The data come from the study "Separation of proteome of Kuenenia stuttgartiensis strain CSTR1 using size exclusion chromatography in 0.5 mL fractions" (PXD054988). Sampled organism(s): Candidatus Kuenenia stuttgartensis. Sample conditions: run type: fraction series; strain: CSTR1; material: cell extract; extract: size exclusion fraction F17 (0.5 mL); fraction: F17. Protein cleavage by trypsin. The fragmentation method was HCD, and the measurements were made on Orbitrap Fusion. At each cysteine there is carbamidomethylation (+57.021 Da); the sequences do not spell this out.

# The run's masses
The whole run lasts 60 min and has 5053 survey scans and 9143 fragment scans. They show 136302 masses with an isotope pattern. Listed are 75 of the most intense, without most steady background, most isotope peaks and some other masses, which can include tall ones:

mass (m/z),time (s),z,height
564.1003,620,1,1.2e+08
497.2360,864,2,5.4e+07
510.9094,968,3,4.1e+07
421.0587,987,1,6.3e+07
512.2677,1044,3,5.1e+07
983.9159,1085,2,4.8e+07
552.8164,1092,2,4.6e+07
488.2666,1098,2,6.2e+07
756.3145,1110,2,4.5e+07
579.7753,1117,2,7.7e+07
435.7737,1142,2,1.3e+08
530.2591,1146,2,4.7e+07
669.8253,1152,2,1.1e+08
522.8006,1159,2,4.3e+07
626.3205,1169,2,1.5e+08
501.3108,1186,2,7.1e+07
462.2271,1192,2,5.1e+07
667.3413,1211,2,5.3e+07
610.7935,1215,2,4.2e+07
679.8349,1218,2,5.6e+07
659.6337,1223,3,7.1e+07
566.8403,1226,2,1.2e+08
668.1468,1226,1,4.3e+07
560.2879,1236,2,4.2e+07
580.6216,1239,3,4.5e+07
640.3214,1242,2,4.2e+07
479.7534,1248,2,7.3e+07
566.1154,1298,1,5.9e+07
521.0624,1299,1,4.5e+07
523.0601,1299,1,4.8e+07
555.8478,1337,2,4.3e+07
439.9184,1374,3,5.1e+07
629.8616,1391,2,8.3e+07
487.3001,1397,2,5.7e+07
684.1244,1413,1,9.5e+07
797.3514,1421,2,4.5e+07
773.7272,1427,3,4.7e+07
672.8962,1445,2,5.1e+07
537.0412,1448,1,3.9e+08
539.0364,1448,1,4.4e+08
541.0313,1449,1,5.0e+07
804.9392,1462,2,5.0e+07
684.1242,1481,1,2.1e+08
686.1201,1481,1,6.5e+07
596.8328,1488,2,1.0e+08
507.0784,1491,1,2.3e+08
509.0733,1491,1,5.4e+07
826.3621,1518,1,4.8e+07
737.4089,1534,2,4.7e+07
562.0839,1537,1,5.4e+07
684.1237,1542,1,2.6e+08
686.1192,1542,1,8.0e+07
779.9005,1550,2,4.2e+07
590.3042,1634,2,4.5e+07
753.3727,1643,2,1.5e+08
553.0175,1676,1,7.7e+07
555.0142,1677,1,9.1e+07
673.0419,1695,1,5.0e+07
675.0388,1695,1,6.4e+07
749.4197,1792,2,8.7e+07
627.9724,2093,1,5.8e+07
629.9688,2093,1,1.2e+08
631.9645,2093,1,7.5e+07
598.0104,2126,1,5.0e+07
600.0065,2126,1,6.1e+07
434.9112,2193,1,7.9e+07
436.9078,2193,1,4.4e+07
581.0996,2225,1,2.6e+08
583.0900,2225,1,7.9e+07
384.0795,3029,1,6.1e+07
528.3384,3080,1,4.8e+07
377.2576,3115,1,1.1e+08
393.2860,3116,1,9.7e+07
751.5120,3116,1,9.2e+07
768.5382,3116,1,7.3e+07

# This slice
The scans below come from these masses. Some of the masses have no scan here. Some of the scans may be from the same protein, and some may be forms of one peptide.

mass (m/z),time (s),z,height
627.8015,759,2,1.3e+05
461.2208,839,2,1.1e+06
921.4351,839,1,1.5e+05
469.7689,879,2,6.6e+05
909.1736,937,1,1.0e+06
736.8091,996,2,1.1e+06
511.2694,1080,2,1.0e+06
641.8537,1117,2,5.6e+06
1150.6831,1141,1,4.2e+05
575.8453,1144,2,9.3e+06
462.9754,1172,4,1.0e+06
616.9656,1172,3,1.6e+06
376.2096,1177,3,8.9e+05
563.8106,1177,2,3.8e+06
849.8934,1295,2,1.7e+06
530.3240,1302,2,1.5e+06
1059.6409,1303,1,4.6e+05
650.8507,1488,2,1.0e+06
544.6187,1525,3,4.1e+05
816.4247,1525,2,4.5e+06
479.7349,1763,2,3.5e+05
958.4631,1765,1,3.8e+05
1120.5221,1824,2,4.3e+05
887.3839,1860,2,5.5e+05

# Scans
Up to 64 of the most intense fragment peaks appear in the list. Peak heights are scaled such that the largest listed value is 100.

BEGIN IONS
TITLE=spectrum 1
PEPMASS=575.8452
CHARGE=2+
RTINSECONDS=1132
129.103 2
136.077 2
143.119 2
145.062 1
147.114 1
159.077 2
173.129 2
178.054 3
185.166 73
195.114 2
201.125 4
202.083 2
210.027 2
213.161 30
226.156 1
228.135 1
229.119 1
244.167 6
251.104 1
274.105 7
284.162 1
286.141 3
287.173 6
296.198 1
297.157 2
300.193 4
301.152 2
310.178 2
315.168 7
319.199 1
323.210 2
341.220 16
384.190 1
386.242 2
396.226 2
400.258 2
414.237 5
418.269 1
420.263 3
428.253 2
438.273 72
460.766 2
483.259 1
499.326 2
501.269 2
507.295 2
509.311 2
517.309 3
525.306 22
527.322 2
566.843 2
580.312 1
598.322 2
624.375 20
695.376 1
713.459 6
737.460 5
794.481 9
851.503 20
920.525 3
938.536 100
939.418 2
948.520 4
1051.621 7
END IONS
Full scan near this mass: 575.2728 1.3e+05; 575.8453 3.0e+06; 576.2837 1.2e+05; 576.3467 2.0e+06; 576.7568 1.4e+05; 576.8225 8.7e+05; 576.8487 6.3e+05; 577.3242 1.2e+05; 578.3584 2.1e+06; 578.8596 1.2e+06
Ions assigned:
- y(1) +K, 147.114
- y(2) +P, 244.167
- y(3) +P, 341.220
- y(4) +P, 438.273
- y(5) +S, 525.306
- y(6) +V, 624.375
- y(7) +I, 737.460
- y(8) +G, 794.481
- y(9) +G, 851.503
- y(10) +S, 938.536
- y(11) +L, 1051.621
- b(2) +VL, 213.161
- b(3) +S, 300.193
- b(5) +GG, 414.237
- b(6) +I, 527.322
- y(1)-H2O, 129.103
- y(2)-H2O, 226.156
- y(3)-H2O, 323.210
- y(4)-H2O, 420.263
- y(5)-H2O, 507.295
- y(10)-H2O, 920.525
- y(10)-H2O^2, 460.766
- y(11)-H2O^2, 517.309
- b(5)-H2O, 396.226
- b(6)-H2O, 509.311
- a(2), 185.166
- a(5), 386.242
- a(6), 499.326
- prec-H2O^2, 566.843
- int SG, 145.062
- int LS-CO, 173.129
- int PP, 195.114
- int LS, 201.125
- int SGG, 202.083
- int GGI, 228.135
- int VSP, 284.162
- int LSGG, 315.168
Best hit: VLSGGIVSPPPK 99%
Likely co-fragmented peptide: TGDYPVVVTAK (2+, m/z 575.31): b(2) 159.077, b(3) 274.105, y(3) 319.199, y(4) 418.269, y(7) 713.459

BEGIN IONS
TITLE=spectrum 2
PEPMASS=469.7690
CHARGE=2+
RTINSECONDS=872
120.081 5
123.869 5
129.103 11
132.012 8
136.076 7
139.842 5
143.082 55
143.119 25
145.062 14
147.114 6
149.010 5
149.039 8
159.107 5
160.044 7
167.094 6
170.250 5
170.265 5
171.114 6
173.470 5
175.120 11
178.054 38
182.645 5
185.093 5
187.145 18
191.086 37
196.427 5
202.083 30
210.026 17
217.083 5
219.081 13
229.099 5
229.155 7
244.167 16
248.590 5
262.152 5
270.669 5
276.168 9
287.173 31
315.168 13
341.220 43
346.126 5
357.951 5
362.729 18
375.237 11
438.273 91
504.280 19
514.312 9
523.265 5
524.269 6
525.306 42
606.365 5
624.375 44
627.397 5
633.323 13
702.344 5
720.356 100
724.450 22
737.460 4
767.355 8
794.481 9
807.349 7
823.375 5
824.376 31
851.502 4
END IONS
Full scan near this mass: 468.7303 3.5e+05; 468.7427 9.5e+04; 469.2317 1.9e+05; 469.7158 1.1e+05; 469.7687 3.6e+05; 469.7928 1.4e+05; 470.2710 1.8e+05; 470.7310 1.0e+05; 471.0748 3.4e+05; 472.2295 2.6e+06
Relative to scan 1, this peptide measures about 212.15 Da lighter. The peaks in common include scan 1's y(2), y(3), y(4), y(5), y(6), y(7), y(8) and y(9). Shifted by that mass: that scan's b(5) to 202.083 (b(3) here), b(6) to 315.168 (b(4) here).
Ions assigned:
- y(1) +K, 147.114
- y(2) +P, 244.167
- y(3) +P, 341.220
- y(4) +P, 438.273
- y(5) +S, 525.306
- y(6) +V, 624.375
- y(7) +I, 737.460
- y(8) +G, 794.481
- y(9) +G, 851.502
- b(2) +SG, 145.062
- b(3) +G, 202.083
- b(4) +I, 315.168
- y(1)-H2O, 129.103
- y(6)-H2O, 606.365
- a(4), 287.173
Best hit: SGGIVSPPPK 99%

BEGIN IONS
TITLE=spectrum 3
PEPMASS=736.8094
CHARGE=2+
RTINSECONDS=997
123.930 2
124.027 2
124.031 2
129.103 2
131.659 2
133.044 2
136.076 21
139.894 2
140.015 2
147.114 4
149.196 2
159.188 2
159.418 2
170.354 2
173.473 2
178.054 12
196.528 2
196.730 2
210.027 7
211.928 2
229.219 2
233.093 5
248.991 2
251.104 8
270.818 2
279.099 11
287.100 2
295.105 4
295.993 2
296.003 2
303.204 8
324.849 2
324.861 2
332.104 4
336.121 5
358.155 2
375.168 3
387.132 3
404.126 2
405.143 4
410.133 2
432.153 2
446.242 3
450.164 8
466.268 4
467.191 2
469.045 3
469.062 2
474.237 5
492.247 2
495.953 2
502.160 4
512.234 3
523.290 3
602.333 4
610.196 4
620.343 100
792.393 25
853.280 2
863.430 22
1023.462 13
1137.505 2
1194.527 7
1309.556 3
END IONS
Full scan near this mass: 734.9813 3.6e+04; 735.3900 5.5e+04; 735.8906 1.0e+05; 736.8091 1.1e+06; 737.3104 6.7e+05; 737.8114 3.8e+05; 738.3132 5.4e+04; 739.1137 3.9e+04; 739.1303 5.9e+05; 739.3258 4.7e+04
Ions assigned:
- y(1) +K, 147.114
- y(3) +GV, 303.204
- y(4) +Y, 466.268
- y(5) +G, 523.290
- y(6) +P, 620.343
- y(8) +GD, 792.393
- y(9) +A, 863.430
- y(10) +C, 1023.462
- y(10)^2, 512.234
- y(11) +N, 1137.505
- y(12) +G, 1194.527
- y(13) +D, 1309.556
- b(2) +YD, 279.099
- b(3) +G, 336.121
- b(4) +N, 450.164
- b(5) +C, 610.196
- b(8) +AGD, 853.280
- y(1)-H2O, 129.103
- b(4)-H2O, 432.153
- a(2), 251.104
- int DGN, 287.100
- int GNC, 332.104
- int PGYG, 375.168
- int CAGD, 404.126
- int PGYGV, 474.237
- immonium C(cam), 133.044
- immonium Y, 136.076
Best hit: YDGNCAGDPGYGVK 99%

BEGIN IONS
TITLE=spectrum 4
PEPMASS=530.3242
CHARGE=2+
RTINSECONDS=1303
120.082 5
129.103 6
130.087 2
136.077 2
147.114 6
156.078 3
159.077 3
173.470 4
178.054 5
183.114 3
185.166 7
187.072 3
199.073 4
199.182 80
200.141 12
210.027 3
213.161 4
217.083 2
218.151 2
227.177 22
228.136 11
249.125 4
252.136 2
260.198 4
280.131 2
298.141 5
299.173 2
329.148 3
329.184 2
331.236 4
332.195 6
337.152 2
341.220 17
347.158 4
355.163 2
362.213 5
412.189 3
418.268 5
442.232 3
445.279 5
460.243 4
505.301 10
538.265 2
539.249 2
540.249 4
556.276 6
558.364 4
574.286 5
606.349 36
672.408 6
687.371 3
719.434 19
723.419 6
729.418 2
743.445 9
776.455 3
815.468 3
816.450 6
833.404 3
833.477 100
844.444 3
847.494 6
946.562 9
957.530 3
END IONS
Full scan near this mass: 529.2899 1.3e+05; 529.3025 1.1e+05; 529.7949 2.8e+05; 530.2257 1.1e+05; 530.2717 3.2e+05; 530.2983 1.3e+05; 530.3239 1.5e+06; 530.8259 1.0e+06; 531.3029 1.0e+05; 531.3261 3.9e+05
Ions assigned:
- y(1) +K, 147.114
- y(2) +I, 260.198
- y(3) +A, 331.236
- y(4) +S, 418.268
- y(5) +S, 505.301
- y(6) +T, 606.349
- y(7) +I, 719.434
- y(8) +N, 833.477
- y(9) +I, 946.562
- b(2) +LI, 227.177
- b(3) +N, 341.220
- b(7), 729.418
- y(1)-H2O, 129.103
- y(1)-NH3, 130.087
- y(8)-H2O, 815.468
- y(8)-NH3, 816.450
- a(2), 199.182
- int SA, 159.077
- int IN-CO, 200.141
- int IN, 228.136
- int NIT, 329.184
- int TSSA, 347.158
Best hit: LINITSSAIK 99%

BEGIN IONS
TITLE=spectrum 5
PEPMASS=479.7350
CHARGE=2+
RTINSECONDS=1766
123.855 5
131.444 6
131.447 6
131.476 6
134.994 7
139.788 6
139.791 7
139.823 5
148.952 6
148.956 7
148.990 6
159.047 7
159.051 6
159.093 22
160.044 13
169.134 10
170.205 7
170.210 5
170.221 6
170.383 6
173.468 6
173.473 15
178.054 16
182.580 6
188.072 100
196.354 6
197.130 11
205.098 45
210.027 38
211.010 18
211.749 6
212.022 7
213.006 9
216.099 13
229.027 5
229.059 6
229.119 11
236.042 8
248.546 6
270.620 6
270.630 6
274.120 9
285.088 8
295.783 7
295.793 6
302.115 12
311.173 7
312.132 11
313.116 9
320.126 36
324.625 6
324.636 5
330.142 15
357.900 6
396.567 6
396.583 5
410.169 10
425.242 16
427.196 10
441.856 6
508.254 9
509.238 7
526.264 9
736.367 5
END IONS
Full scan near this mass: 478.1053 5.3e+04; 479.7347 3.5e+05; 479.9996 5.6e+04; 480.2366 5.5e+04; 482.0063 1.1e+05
Ions assigned:
- y(1) +W, 205.098
- y(2) +D, 320.126
- b(2) +QS, 216.099
- b(3) +N, 330.142
- b(4) +P, 427.196
- b(5) +V, 526.264
- y(2)-H2O, 302.115
- b(3)-H2O, 312.132
- b(3)-NH3, 313.116
- b(4)-NH3, 410.169
- b(5)-H2O, 508.254
- b(5)-NH3, 509.238
- b(7)-H2O, 736.367
- int NPV, 311.173
- int PVLD, 425.242
- immonium W, 159.093
Best hit: QSNPVLDW 99%

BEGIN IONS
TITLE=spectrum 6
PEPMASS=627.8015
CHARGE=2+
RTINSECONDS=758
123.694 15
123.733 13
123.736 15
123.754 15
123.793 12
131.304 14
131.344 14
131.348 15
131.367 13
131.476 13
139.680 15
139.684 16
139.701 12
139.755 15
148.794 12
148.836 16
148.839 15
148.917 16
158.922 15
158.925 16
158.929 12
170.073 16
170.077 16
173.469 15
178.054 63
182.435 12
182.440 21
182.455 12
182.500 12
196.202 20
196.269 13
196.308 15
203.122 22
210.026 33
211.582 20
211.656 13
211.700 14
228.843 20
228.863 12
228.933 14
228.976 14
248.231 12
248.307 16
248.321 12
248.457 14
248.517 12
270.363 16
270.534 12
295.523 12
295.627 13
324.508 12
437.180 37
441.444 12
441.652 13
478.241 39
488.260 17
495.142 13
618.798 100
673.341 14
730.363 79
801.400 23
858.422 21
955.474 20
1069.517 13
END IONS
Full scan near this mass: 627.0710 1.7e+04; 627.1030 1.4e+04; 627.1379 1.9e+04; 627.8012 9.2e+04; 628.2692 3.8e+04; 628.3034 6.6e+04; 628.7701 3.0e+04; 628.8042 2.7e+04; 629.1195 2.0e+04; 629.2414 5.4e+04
Ions assigned:
- y(6), 488.260
- y(8) +GQ, 673.341
- y(9) +G, 730.363
- y(10) +A, 801.400
- y(11) +G, 858.422
- y(12) +P, 955.474
- y(12)^2, 478.241
- y(14) +GG, 1069.517
- b(6)-NH3, 437.180
- prec-H2O^2, 618.798
Best hit: QGGGPGAGGQGAGAGR 90%

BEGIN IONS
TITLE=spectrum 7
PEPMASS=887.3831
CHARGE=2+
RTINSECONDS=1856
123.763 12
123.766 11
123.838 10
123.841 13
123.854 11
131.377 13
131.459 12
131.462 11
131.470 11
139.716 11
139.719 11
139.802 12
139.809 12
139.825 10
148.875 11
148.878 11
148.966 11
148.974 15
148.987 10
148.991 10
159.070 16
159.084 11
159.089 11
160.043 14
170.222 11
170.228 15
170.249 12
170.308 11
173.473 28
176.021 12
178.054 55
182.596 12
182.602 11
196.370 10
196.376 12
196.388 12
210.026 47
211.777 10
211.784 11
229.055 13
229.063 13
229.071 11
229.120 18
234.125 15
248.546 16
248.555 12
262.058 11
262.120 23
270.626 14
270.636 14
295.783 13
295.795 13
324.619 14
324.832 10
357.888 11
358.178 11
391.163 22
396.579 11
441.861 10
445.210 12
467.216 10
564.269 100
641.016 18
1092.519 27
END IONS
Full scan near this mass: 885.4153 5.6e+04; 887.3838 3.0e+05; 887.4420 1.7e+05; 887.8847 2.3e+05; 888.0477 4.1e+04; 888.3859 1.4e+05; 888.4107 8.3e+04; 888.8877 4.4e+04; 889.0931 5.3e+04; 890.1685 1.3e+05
Ions assigned:
- y(4), 467.216
- y(5) +P, 564.269
- b(2) +NF, 262.120
- b(3) +E, 391.163
- a(2), 234.125
Best hit: NFEFDGITGDNPPYST 65%; or none of these 35%

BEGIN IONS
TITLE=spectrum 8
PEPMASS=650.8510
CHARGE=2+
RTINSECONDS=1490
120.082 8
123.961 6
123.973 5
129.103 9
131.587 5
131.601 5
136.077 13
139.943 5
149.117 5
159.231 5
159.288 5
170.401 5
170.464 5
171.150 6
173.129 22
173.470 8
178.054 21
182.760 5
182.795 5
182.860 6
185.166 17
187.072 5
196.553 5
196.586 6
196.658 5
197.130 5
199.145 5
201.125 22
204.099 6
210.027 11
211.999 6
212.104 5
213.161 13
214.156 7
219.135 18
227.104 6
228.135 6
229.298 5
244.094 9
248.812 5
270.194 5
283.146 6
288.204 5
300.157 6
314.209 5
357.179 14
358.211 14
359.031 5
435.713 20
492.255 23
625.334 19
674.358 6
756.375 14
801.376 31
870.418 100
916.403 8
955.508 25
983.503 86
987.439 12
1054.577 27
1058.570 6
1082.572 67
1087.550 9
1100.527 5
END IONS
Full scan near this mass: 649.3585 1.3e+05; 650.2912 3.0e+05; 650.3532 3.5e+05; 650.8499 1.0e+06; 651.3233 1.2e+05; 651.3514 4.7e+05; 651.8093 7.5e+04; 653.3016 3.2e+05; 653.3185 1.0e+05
Ions assigned:
- y(2) +VT, 219.135
- b(2) +RI, 270.194
- b(5) +PEE, 625.334
- b(6) +M, 756.375
- b(7) +N, 870.418
- b(7)^2, 435.713
- b(8) +I, 983.503
- b(8)^2, 492.255
- b(9) +V, 1082.572
- y(2)-H2O, 201.125
- a(8), 955.508
- a(9), 1054.577
- int VV-CO, 171.150
- int IV-CO, 185.166
- int VV, 199.145
- int IV, 213.161
- int PE, 227.104
- int NI, 228.135
Best hit: RIPEEMNIVVT 99%

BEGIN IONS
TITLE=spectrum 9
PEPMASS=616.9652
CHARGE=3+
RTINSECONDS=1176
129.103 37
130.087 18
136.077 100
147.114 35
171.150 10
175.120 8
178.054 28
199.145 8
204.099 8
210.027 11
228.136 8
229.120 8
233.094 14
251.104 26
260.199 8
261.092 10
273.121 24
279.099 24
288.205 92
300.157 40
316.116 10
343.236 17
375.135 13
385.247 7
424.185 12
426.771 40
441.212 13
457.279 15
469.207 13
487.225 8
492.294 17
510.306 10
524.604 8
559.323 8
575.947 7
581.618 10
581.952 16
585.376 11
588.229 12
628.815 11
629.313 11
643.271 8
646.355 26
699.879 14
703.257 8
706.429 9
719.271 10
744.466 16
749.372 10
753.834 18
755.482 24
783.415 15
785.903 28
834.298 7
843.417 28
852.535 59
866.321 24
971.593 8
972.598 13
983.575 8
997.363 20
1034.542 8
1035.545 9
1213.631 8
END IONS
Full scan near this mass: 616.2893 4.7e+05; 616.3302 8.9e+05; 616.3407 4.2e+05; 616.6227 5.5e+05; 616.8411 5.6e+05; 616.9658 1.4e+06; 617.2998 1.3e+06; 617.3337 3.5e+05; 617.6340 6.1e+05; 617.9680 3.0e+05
Ions assigned:
- y(1) +K, 147.114
- y(3) +PV, 343.236
- y(4) +N, 457.279
- y(5) +K, 585.376
- y(7) +GL, 755.482
- y(8) +P, 852.535
- y(8)^2, 426.771
- y(9) +M, 983.575
- y(9)^2, 492.294
- y(11) +DD, 1213.631
- y(13)^2 +GK, 699.879
- y(15)^2 +GD, 785.903
- y(16)^2 +D, 843.417
- b(2) +YD, 279.099
- b(8), 866.321
- b(9) +M, 997.363
- b(14)^2, 753.834
- y(1)-H2O, 129.103
- y(1)-NH3, 130.087
- b(2)-H2O, 261.092
- a(2), 251.104
- int PGLKN, 510.306
- immonium Y, 136.077
Best hit: YDGDGKDDMPGLKNPVK 99%

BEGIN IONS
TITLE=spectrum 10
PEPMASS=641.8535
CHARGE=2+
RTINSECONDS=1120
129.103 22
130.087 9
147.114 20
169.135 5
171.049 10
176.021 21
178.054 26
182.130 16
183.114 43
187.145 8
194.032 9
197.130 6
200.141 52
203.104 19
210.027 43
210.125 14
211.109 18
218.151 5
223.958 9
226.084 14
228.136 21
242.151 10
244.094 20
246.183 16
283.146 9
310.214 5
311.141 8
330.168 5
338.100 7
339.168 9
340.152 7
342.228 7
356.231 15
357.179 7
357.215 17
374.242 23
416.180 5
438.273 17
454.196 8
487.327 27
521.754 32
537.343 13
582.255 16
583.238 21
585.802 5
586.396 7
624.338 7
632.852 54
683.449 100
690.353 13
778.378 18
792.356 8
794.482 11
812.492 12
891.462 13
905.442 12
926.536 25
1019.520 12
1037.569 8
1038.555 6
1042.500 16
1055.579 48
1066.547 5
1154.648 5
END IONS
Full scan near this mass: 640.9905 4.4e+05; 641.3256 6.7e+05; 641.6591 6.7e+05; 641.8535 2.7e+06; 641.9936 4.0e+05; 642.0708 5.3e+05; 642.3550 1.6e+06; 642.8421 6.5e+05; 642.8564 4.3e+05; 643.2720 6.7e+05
Ions assigned:
- y(1) +K, 147.114
- y(2) +V, 246.183
- y(3) +Q, 374.242
- y(4) +I, 487.327
- y(5) +V, 586.396
- y(6) +P, 683.449
- y(6)^2, 342.228
- y(7) +E, 812.492
- y(8) +N, 926.536
- y(9) +E, 1055.579
- y(10) +V, 1154.648
- b(2) +QV, 228.136
- b(3) +E, 357.179
- y(1)-H2O, 129.103
- y(1)-NH3, 130.087
- y(3)-H2O, 356.231
- y(3)-NH3, 357.215
- y(7)-H2O, 794.482
- y(9)-H2O, 1037.569
- y(9)-NH3, 1038.555
- b(2)-H2O, 210.125
- b(2)-NH3, 211.109
- b(3)-H2O, 339.168
- b(3)-NH3, 340.152
- b(4)-NH3, 454.196
- b(5)-H2O, 582.255
- b(5)-NH3, 583.238
- b(7)-H2O, 778.378
- b(8)-H2O, 891.462
- b(9)-H2O, 1019.520
- a(2), 200.141
- prec-H2O^2, 632.852
- int PV-CO, 169.135
- int PV, 197.130
- int EN-H2O, 226.084
- int IQ, 242.151
- int EN, 244.094
- int PVI, 310.214
- int PVIQ, 438.273
- int PVIQV, 537.343
Best hit: QVENEPVIQVK 99%

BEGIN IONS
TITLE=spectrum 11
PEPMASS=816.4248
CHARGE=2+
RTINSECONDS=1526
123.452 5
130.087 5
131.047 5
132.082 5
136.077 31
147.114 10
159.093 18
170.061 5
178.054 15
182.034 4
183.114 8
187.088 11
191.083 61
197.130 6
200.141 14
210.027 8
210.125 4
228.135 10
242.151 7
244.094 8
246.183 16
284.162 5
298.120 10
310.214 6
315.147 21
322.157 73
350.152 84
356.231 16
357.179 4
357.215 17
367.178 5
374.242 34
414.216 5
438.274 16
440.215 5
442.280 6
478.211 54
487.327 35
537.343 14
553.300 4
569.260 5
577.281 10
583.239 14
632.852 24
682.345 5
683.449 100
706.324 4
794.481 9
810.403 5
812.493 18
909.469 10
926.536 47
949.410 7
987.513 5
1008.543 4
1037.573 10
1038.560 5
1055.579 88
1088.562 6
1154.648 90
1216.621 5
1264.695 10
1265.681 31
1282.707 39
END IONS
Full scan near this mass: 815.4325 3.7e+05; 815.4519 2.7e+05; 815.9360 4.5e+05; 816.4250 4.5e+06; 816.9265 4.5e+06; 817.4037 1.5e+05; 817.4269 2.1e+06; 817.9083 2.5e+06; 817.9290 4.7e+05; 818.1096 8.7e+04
Compared with scan 10, the neutral mass is about 349.14 Da heavier. Shared peaks include scan 10's y(2), y(3), y(4), y(6), y(7), y(8), y(9) and y(10). Shifted by that mass: that scan's b(2) to 577.281 (b(4) here), b(3) to 706.324 (b(5) here).
Ions assigned:
- y(1) +K, 147.114
- y(2) +V, 246.183
- y(3) +Q, 374.242
- y(4) +I, 487.327
- y(6) +PV, 683.449
- y(7) +E, 812.493
- y(8) +N, 926.536
- y(9) +E, 1055.579
- y(10) +V, 1154.648
- y(11) +Q, 1282.707
- b(2) +YW, 350.152
- b(3) +Q, 478.211
- b(4) +V, 577.281
- b(5) +E, 706.324
- b(7) +NE, 949.410
- y(1)-NH3, 130.087
- y(3)-H2O, 356.231
- y(3)-NH3, 357.215
- y(7)-H2O, 794.481
- y(9)-H2O, 1037.573
- y(9)-NH3, 1038.560
- y(11)-H2O, 1264.695
- y(11)-NH3, 1265.681
- y(11)-H2O^2, 632.852
- a(2), 322.157
- int PV, 197.130
- int QV-CO, 200.141
- int QV, 228.135
- int IQ, 242.151
- int EN, 244.094
- int PVI, 310.214
- int WQ, 315.147
- int QVE, 357.179
- int WQV, 414.216
- int PVIQ, 438.274
- int NEPV, 440.215
- int PVIQV, 537.343
- immonium Y, 136.077
- immonium W, 159.093
Best hit: YWQVENEPVIQVK 99%

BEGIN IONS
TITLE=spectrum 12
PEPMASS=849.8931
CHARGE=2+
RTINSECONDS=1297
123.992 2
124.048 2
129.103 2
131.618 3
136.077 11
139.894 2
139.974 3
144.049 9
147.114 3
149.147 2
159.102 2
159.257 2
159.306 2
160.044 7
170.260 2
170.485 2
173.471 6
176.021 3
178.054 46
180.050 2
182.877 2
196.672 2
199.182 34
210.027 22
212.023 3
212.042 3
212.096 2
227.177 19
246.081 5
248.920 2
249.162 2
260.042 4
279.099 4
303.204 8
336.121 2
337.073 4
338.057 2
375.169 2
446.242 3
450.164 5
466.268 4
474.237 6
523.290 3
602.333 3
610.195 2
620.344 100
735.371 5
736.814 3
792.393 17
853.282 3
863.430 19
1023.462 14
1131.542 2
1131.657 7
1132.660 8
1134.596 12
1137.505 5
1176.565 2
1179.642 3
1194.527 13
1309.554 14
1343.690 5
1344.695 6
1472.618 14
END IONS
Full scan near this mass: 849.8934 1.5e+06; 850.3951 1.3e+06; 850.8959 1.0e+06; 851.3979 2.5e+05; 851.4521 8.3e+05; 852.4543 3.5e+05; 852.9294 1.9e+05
Relative to scan 3, this peptide measures about 226.17 Da heavier. Recurring here: scan 3's y(5), y(6), y(8), y(9), y(10), y(11), y(12) and y(13).
Ions assigned:
- y(1) +K, 147.114
- y(3) +GV, 303.204
- y(4) +Y, 466.268
- y(5) +G, 523.290
- y(6) +P, 620.344
- y(7) +D, 735.371
- y(8) +G, 792.393
- y(9) +A, 863.430
- y(10) +C, 1023.462
- y(11) +N, 1137.505
- y(12) +G, 1194.527
- y(13) +D, 1309.554
- y(14) +Y, 1472.618
- y(14)^2, 736.814
- b(2) +LI, 227.177
- y(1)-H2O, 129.103
- a(2), 199.182
- int YD, 279.099
- int YDG, 336.121
- int PGYG, 375.169
- int YDGN, 450.164
- int PGYGV, 474.237
- immonium Y, 136.077
Best hit: LIYDGNCAGDPGYGVK 99%

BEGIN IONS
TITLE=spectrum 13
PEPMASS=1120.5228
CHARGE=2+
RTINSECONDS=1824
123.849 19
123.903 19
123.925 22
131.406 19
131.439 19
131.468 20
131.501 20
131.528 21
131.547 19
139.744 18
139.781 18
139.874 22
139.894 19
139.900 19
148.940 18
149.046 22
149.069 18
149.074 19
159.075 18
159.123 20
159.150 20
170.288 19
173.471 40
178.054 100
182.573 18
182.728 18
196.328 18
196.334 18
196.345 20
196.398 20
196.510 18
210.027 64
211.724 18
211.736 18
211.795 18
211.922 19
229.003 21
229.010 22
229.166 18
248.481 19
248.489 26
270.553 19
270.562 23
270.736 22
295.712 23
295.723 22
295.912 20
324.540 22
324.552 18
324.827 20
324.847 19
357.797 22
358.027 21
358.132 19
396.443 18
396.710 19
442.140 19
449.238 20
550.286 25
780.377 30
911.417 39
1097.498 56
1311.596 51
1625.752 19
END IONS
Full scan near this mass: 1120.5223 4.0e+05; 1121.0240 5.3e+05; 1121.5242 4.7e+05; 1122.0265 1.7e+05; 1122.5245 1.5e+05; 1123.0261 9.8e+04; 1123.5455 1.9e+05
Ions assigned:
- y(5), 449.238
- y(6) +T, 550.286
- y(8) +TE, 780.377
- y(9) +M, 911.417
- y(10) +W, 1097.498
- y(12) +DV, 1311.596
- y(15) +TNV, 1625.752
Best hit: LDESGLTNVDVWMTETGASSK 90%

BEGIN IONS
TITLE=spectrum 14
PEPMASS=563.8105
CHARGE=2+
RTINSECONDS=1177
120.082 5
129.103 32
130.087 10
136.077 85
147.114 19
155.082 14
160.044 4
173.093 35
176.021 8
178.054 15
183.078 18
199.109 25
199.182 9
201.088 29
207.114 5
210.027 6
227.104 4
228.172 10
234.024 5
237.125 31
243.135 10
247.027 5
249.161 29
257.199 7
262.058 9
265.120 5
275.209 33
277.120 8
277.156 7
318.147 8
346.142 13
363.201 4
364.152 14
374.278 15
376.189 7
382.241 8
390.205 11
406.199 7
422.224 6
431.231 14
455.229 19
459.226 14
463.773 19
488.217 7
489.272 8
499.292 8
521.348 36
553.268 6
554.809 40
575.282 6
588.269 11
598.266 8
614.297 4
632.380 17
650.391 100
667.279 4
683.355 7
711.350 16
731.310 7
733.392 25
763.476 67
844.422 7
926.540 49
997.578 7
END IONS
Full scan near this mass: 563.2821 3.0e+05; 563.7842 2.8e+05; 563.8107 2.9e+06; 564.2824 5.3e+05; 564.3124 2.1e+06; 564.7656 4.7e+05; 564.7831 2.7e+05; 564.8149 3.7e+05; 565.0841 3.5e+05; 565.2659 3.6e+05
Ions assigned:
- y(1) +K, 147.114
- y(2) +K, 275.209
- y(3) +V, 374.278
- y(4) +F, 521.348
- y(5) +E, 650.391
- y(6) +I, 763.476
- y(6)^2, 382.241
- y(7) +Y, 926.540
- y(7)^2, 463.773
- y(8) +A, 997.578
- y(8)^2, 499.292
- b(2) +EA, 201.088
- b(3) +Y, 364.152
- y(1)-H2O, 129.103
- y(1)-NH3, 130.087
- y(2)-H2O, 257.199
- y(5)-H2O, 632.380
- b(2)-H2O, 183.078
- b(3)-H2O, 346.142
- b(4)-H2O, 459.226
- b(5)-H2O, 588.269
- a(2), 173.093
- prec-H2O^2, 554.809
- int VK, 228.172
- int IE, 243.135
- int YI-CO, 249.161
- int EF, 277.120
- int YI, 277.156
- int EFV, 376.189
- int IEF, 390.205
- int YIE, 406.199
- int IEFV, 489.272
- int YIEF, 553.268
- immonium F, 120.082
- immonium Y, 136.077
Best hit: EAYIEFVKK 99%

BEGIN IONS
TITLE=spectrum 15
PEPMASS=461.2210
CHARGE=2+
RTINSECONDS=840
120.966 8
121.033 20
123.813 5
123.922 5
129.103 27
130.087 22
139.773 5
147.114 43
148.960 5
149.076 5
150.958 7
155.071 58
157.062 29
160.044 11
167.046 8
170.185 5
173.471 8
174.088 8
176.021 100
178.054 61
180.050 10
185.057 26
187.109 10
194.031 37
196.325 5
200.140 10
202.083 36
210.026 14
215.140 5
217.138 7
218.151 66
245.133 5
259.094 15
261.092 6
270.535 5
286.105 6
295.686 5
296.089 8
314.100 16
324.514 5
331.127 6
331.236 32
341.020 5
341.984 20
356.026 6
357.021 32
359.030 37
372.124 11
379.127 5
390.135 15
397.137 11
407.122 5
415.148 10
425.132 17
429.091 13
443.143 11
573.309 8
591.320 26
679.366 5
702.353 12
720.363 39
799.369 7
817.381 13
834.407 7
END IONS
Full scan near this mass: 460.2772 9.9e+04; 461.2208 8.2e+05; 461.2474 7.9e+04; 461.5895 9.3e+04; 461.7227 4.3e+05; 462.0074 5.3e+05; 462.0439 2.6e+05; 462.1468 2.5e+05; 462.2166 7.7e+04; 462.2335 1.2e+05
Ions assigned:
- y(1) +K, 147.114
- y(2) +A, 218.151
- y(3) +L, 331.236
- y(5) +EM, 591.320
- y(6) +E, 720.363
- y(7) +N, 834.407
- b(2) +SN, 202.083
- b(3) +E, 331.127
- y(1)-H2O, 129.103
- y(1)-NH3, 130.087
- y(2)-H2O, 200.140
- y(5)-H2O, 573.309
- y(6)-H2O, 702.353
- y(7)-NH3, 817.381
- b(2)-NH3, 185.057
- b(3)-NH3, 314.100
- b(4)-NH3, 443.143
- a(2), 174.088
- int EEM-H2O, 372.124
- int EEM, 390.135
Best hit: SNEEMLAK 99%

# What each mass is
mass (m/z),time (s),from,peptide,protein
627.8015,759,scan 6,QGGGPGAGGQGAGAGR,Asl1-like glycosyl hydrolase catalytic domain-containing protein (Q1PUP1)
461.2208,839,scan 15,SNEEMLAK,Asl1-like glycosyl hydrolase catalytic domain-containing protein (Q1PUP1)
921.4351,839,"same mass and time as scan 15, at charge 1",SNEEMLAK,Asl1-like glycosyl hydrolase catalytic domain-containing protein (Q1PUP1)
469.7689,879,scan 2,SGGIVSPPPK,Asl1-like glycosyl hydrolase catalytic domain-containing protein (Q1PUP1)
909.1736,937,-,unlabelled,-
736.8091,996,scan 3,YDGNCAGDPGYGVK,Asl1-like glycosyl hydrolase catalytic domain-containing protein (Q1PUP1)
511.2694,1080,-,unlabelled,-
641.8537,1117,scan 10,QVENEPVIQVK,Asl1-like glycosyl hydrolase catalytic domain-containing protein (Q1PUP1)
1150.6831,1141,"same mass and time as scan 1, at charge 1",VLSGGIVSPPPK,Asl1-like glycosyl hydrolase catalytic domain-containing protein (Q1PUP1)
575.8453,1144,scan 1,VLSGGIVSPPPK,Asl1-like glycosyl hydrolase catalytic domain-containing protein (Q1PUP1)
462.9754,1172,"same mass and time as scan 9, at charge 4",YDGDGKDDMPGLKNPVK,Asl1-like glycosyl hydrolase catalytic domain-containing protein (Q1PUP1)
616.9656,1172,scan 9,YDGDGKDDMPGLKNPVK,Asl1-like glycosyl hydrolase catalytic domain-containing protein (Q1PUP1)
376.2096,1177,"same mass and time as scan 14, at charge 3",EAYIEFVKK,Asl1-like glycosyl hydrolase catalytic domain-containing protein (Q1PUP1)
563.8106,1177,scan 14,EAYIEFVKK,Asl1-like glycosyl hydrolase catalytic domain-containing protein (Q1PUP1)
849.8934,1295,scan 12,LIYDGNCAGDPGYGVK,Asl1-like glycosyl hydrolase catalytic domain-containing protein (Q1PUP1)
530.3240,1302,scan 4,LINITSSAIK,Asl1-like glycosyl hydrolase catalytic domain-containing protein (Q1PUP1)
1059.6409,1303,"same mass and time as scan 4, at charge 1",LINITSSAIK,Asl1-like glycosyl hydrolase catalytic domain-containing protein (Q1PUP1)
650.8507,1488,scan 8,RIPEEMNIVVT,Asl1-like glycosyl hydrolase catalytic domain-containing protein (Q1PUP1)
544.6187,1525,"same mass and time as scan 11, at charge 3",YWQVENEPVIQVK,Asl1-like glycosyl hydrolase catalytic domain-containing protein (Q1PUP1)
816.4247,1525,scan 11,YWQVENEPVIQVK,Asl1-like glycosyl hydrolase catalytic domain-containing protein (Q1PUP1)
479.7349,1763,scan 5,QSNPVLDW,Asl1-like glycosyl hydrolase catalytic domain-containing protein (Q1PUP1)
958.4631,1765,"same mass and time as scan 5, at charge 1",QSNPVLDW,Asl1-like glycosyl hydrolase catalytic domain-containing protein (Q1PUP1)
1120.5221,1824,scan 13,LDESGLTNVDVWMTETGASSK,Asl1-like glycosyl hydrolase catalytic domain-containing protein (Q1PUP1)
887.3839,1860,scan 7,NFEFDGITGDNPPYST (uncertain),"Asl1-like glycosyl hydrolase catalytic domain-containing protein (Q1PUP1), if the peptide is right"

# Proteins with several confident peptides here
- Scans 1, 2, 3, 4, 5, 6, 8, 9, 10, 11, 12, 13, 14 and 15: 14 peptides of Asl1-like glycosyl hydrolase catalytic domain-containing protein (KsCSTR_38890, Q1PUP1, Kuenenia stuttgartiensis). These scans cover residues 55-62, 91-98, 124-134, 156-164, 169-198, 201-216, 265-274, 282-293, 341-361 and 410-425 of its 757 residues. Scan 7 may belong here too.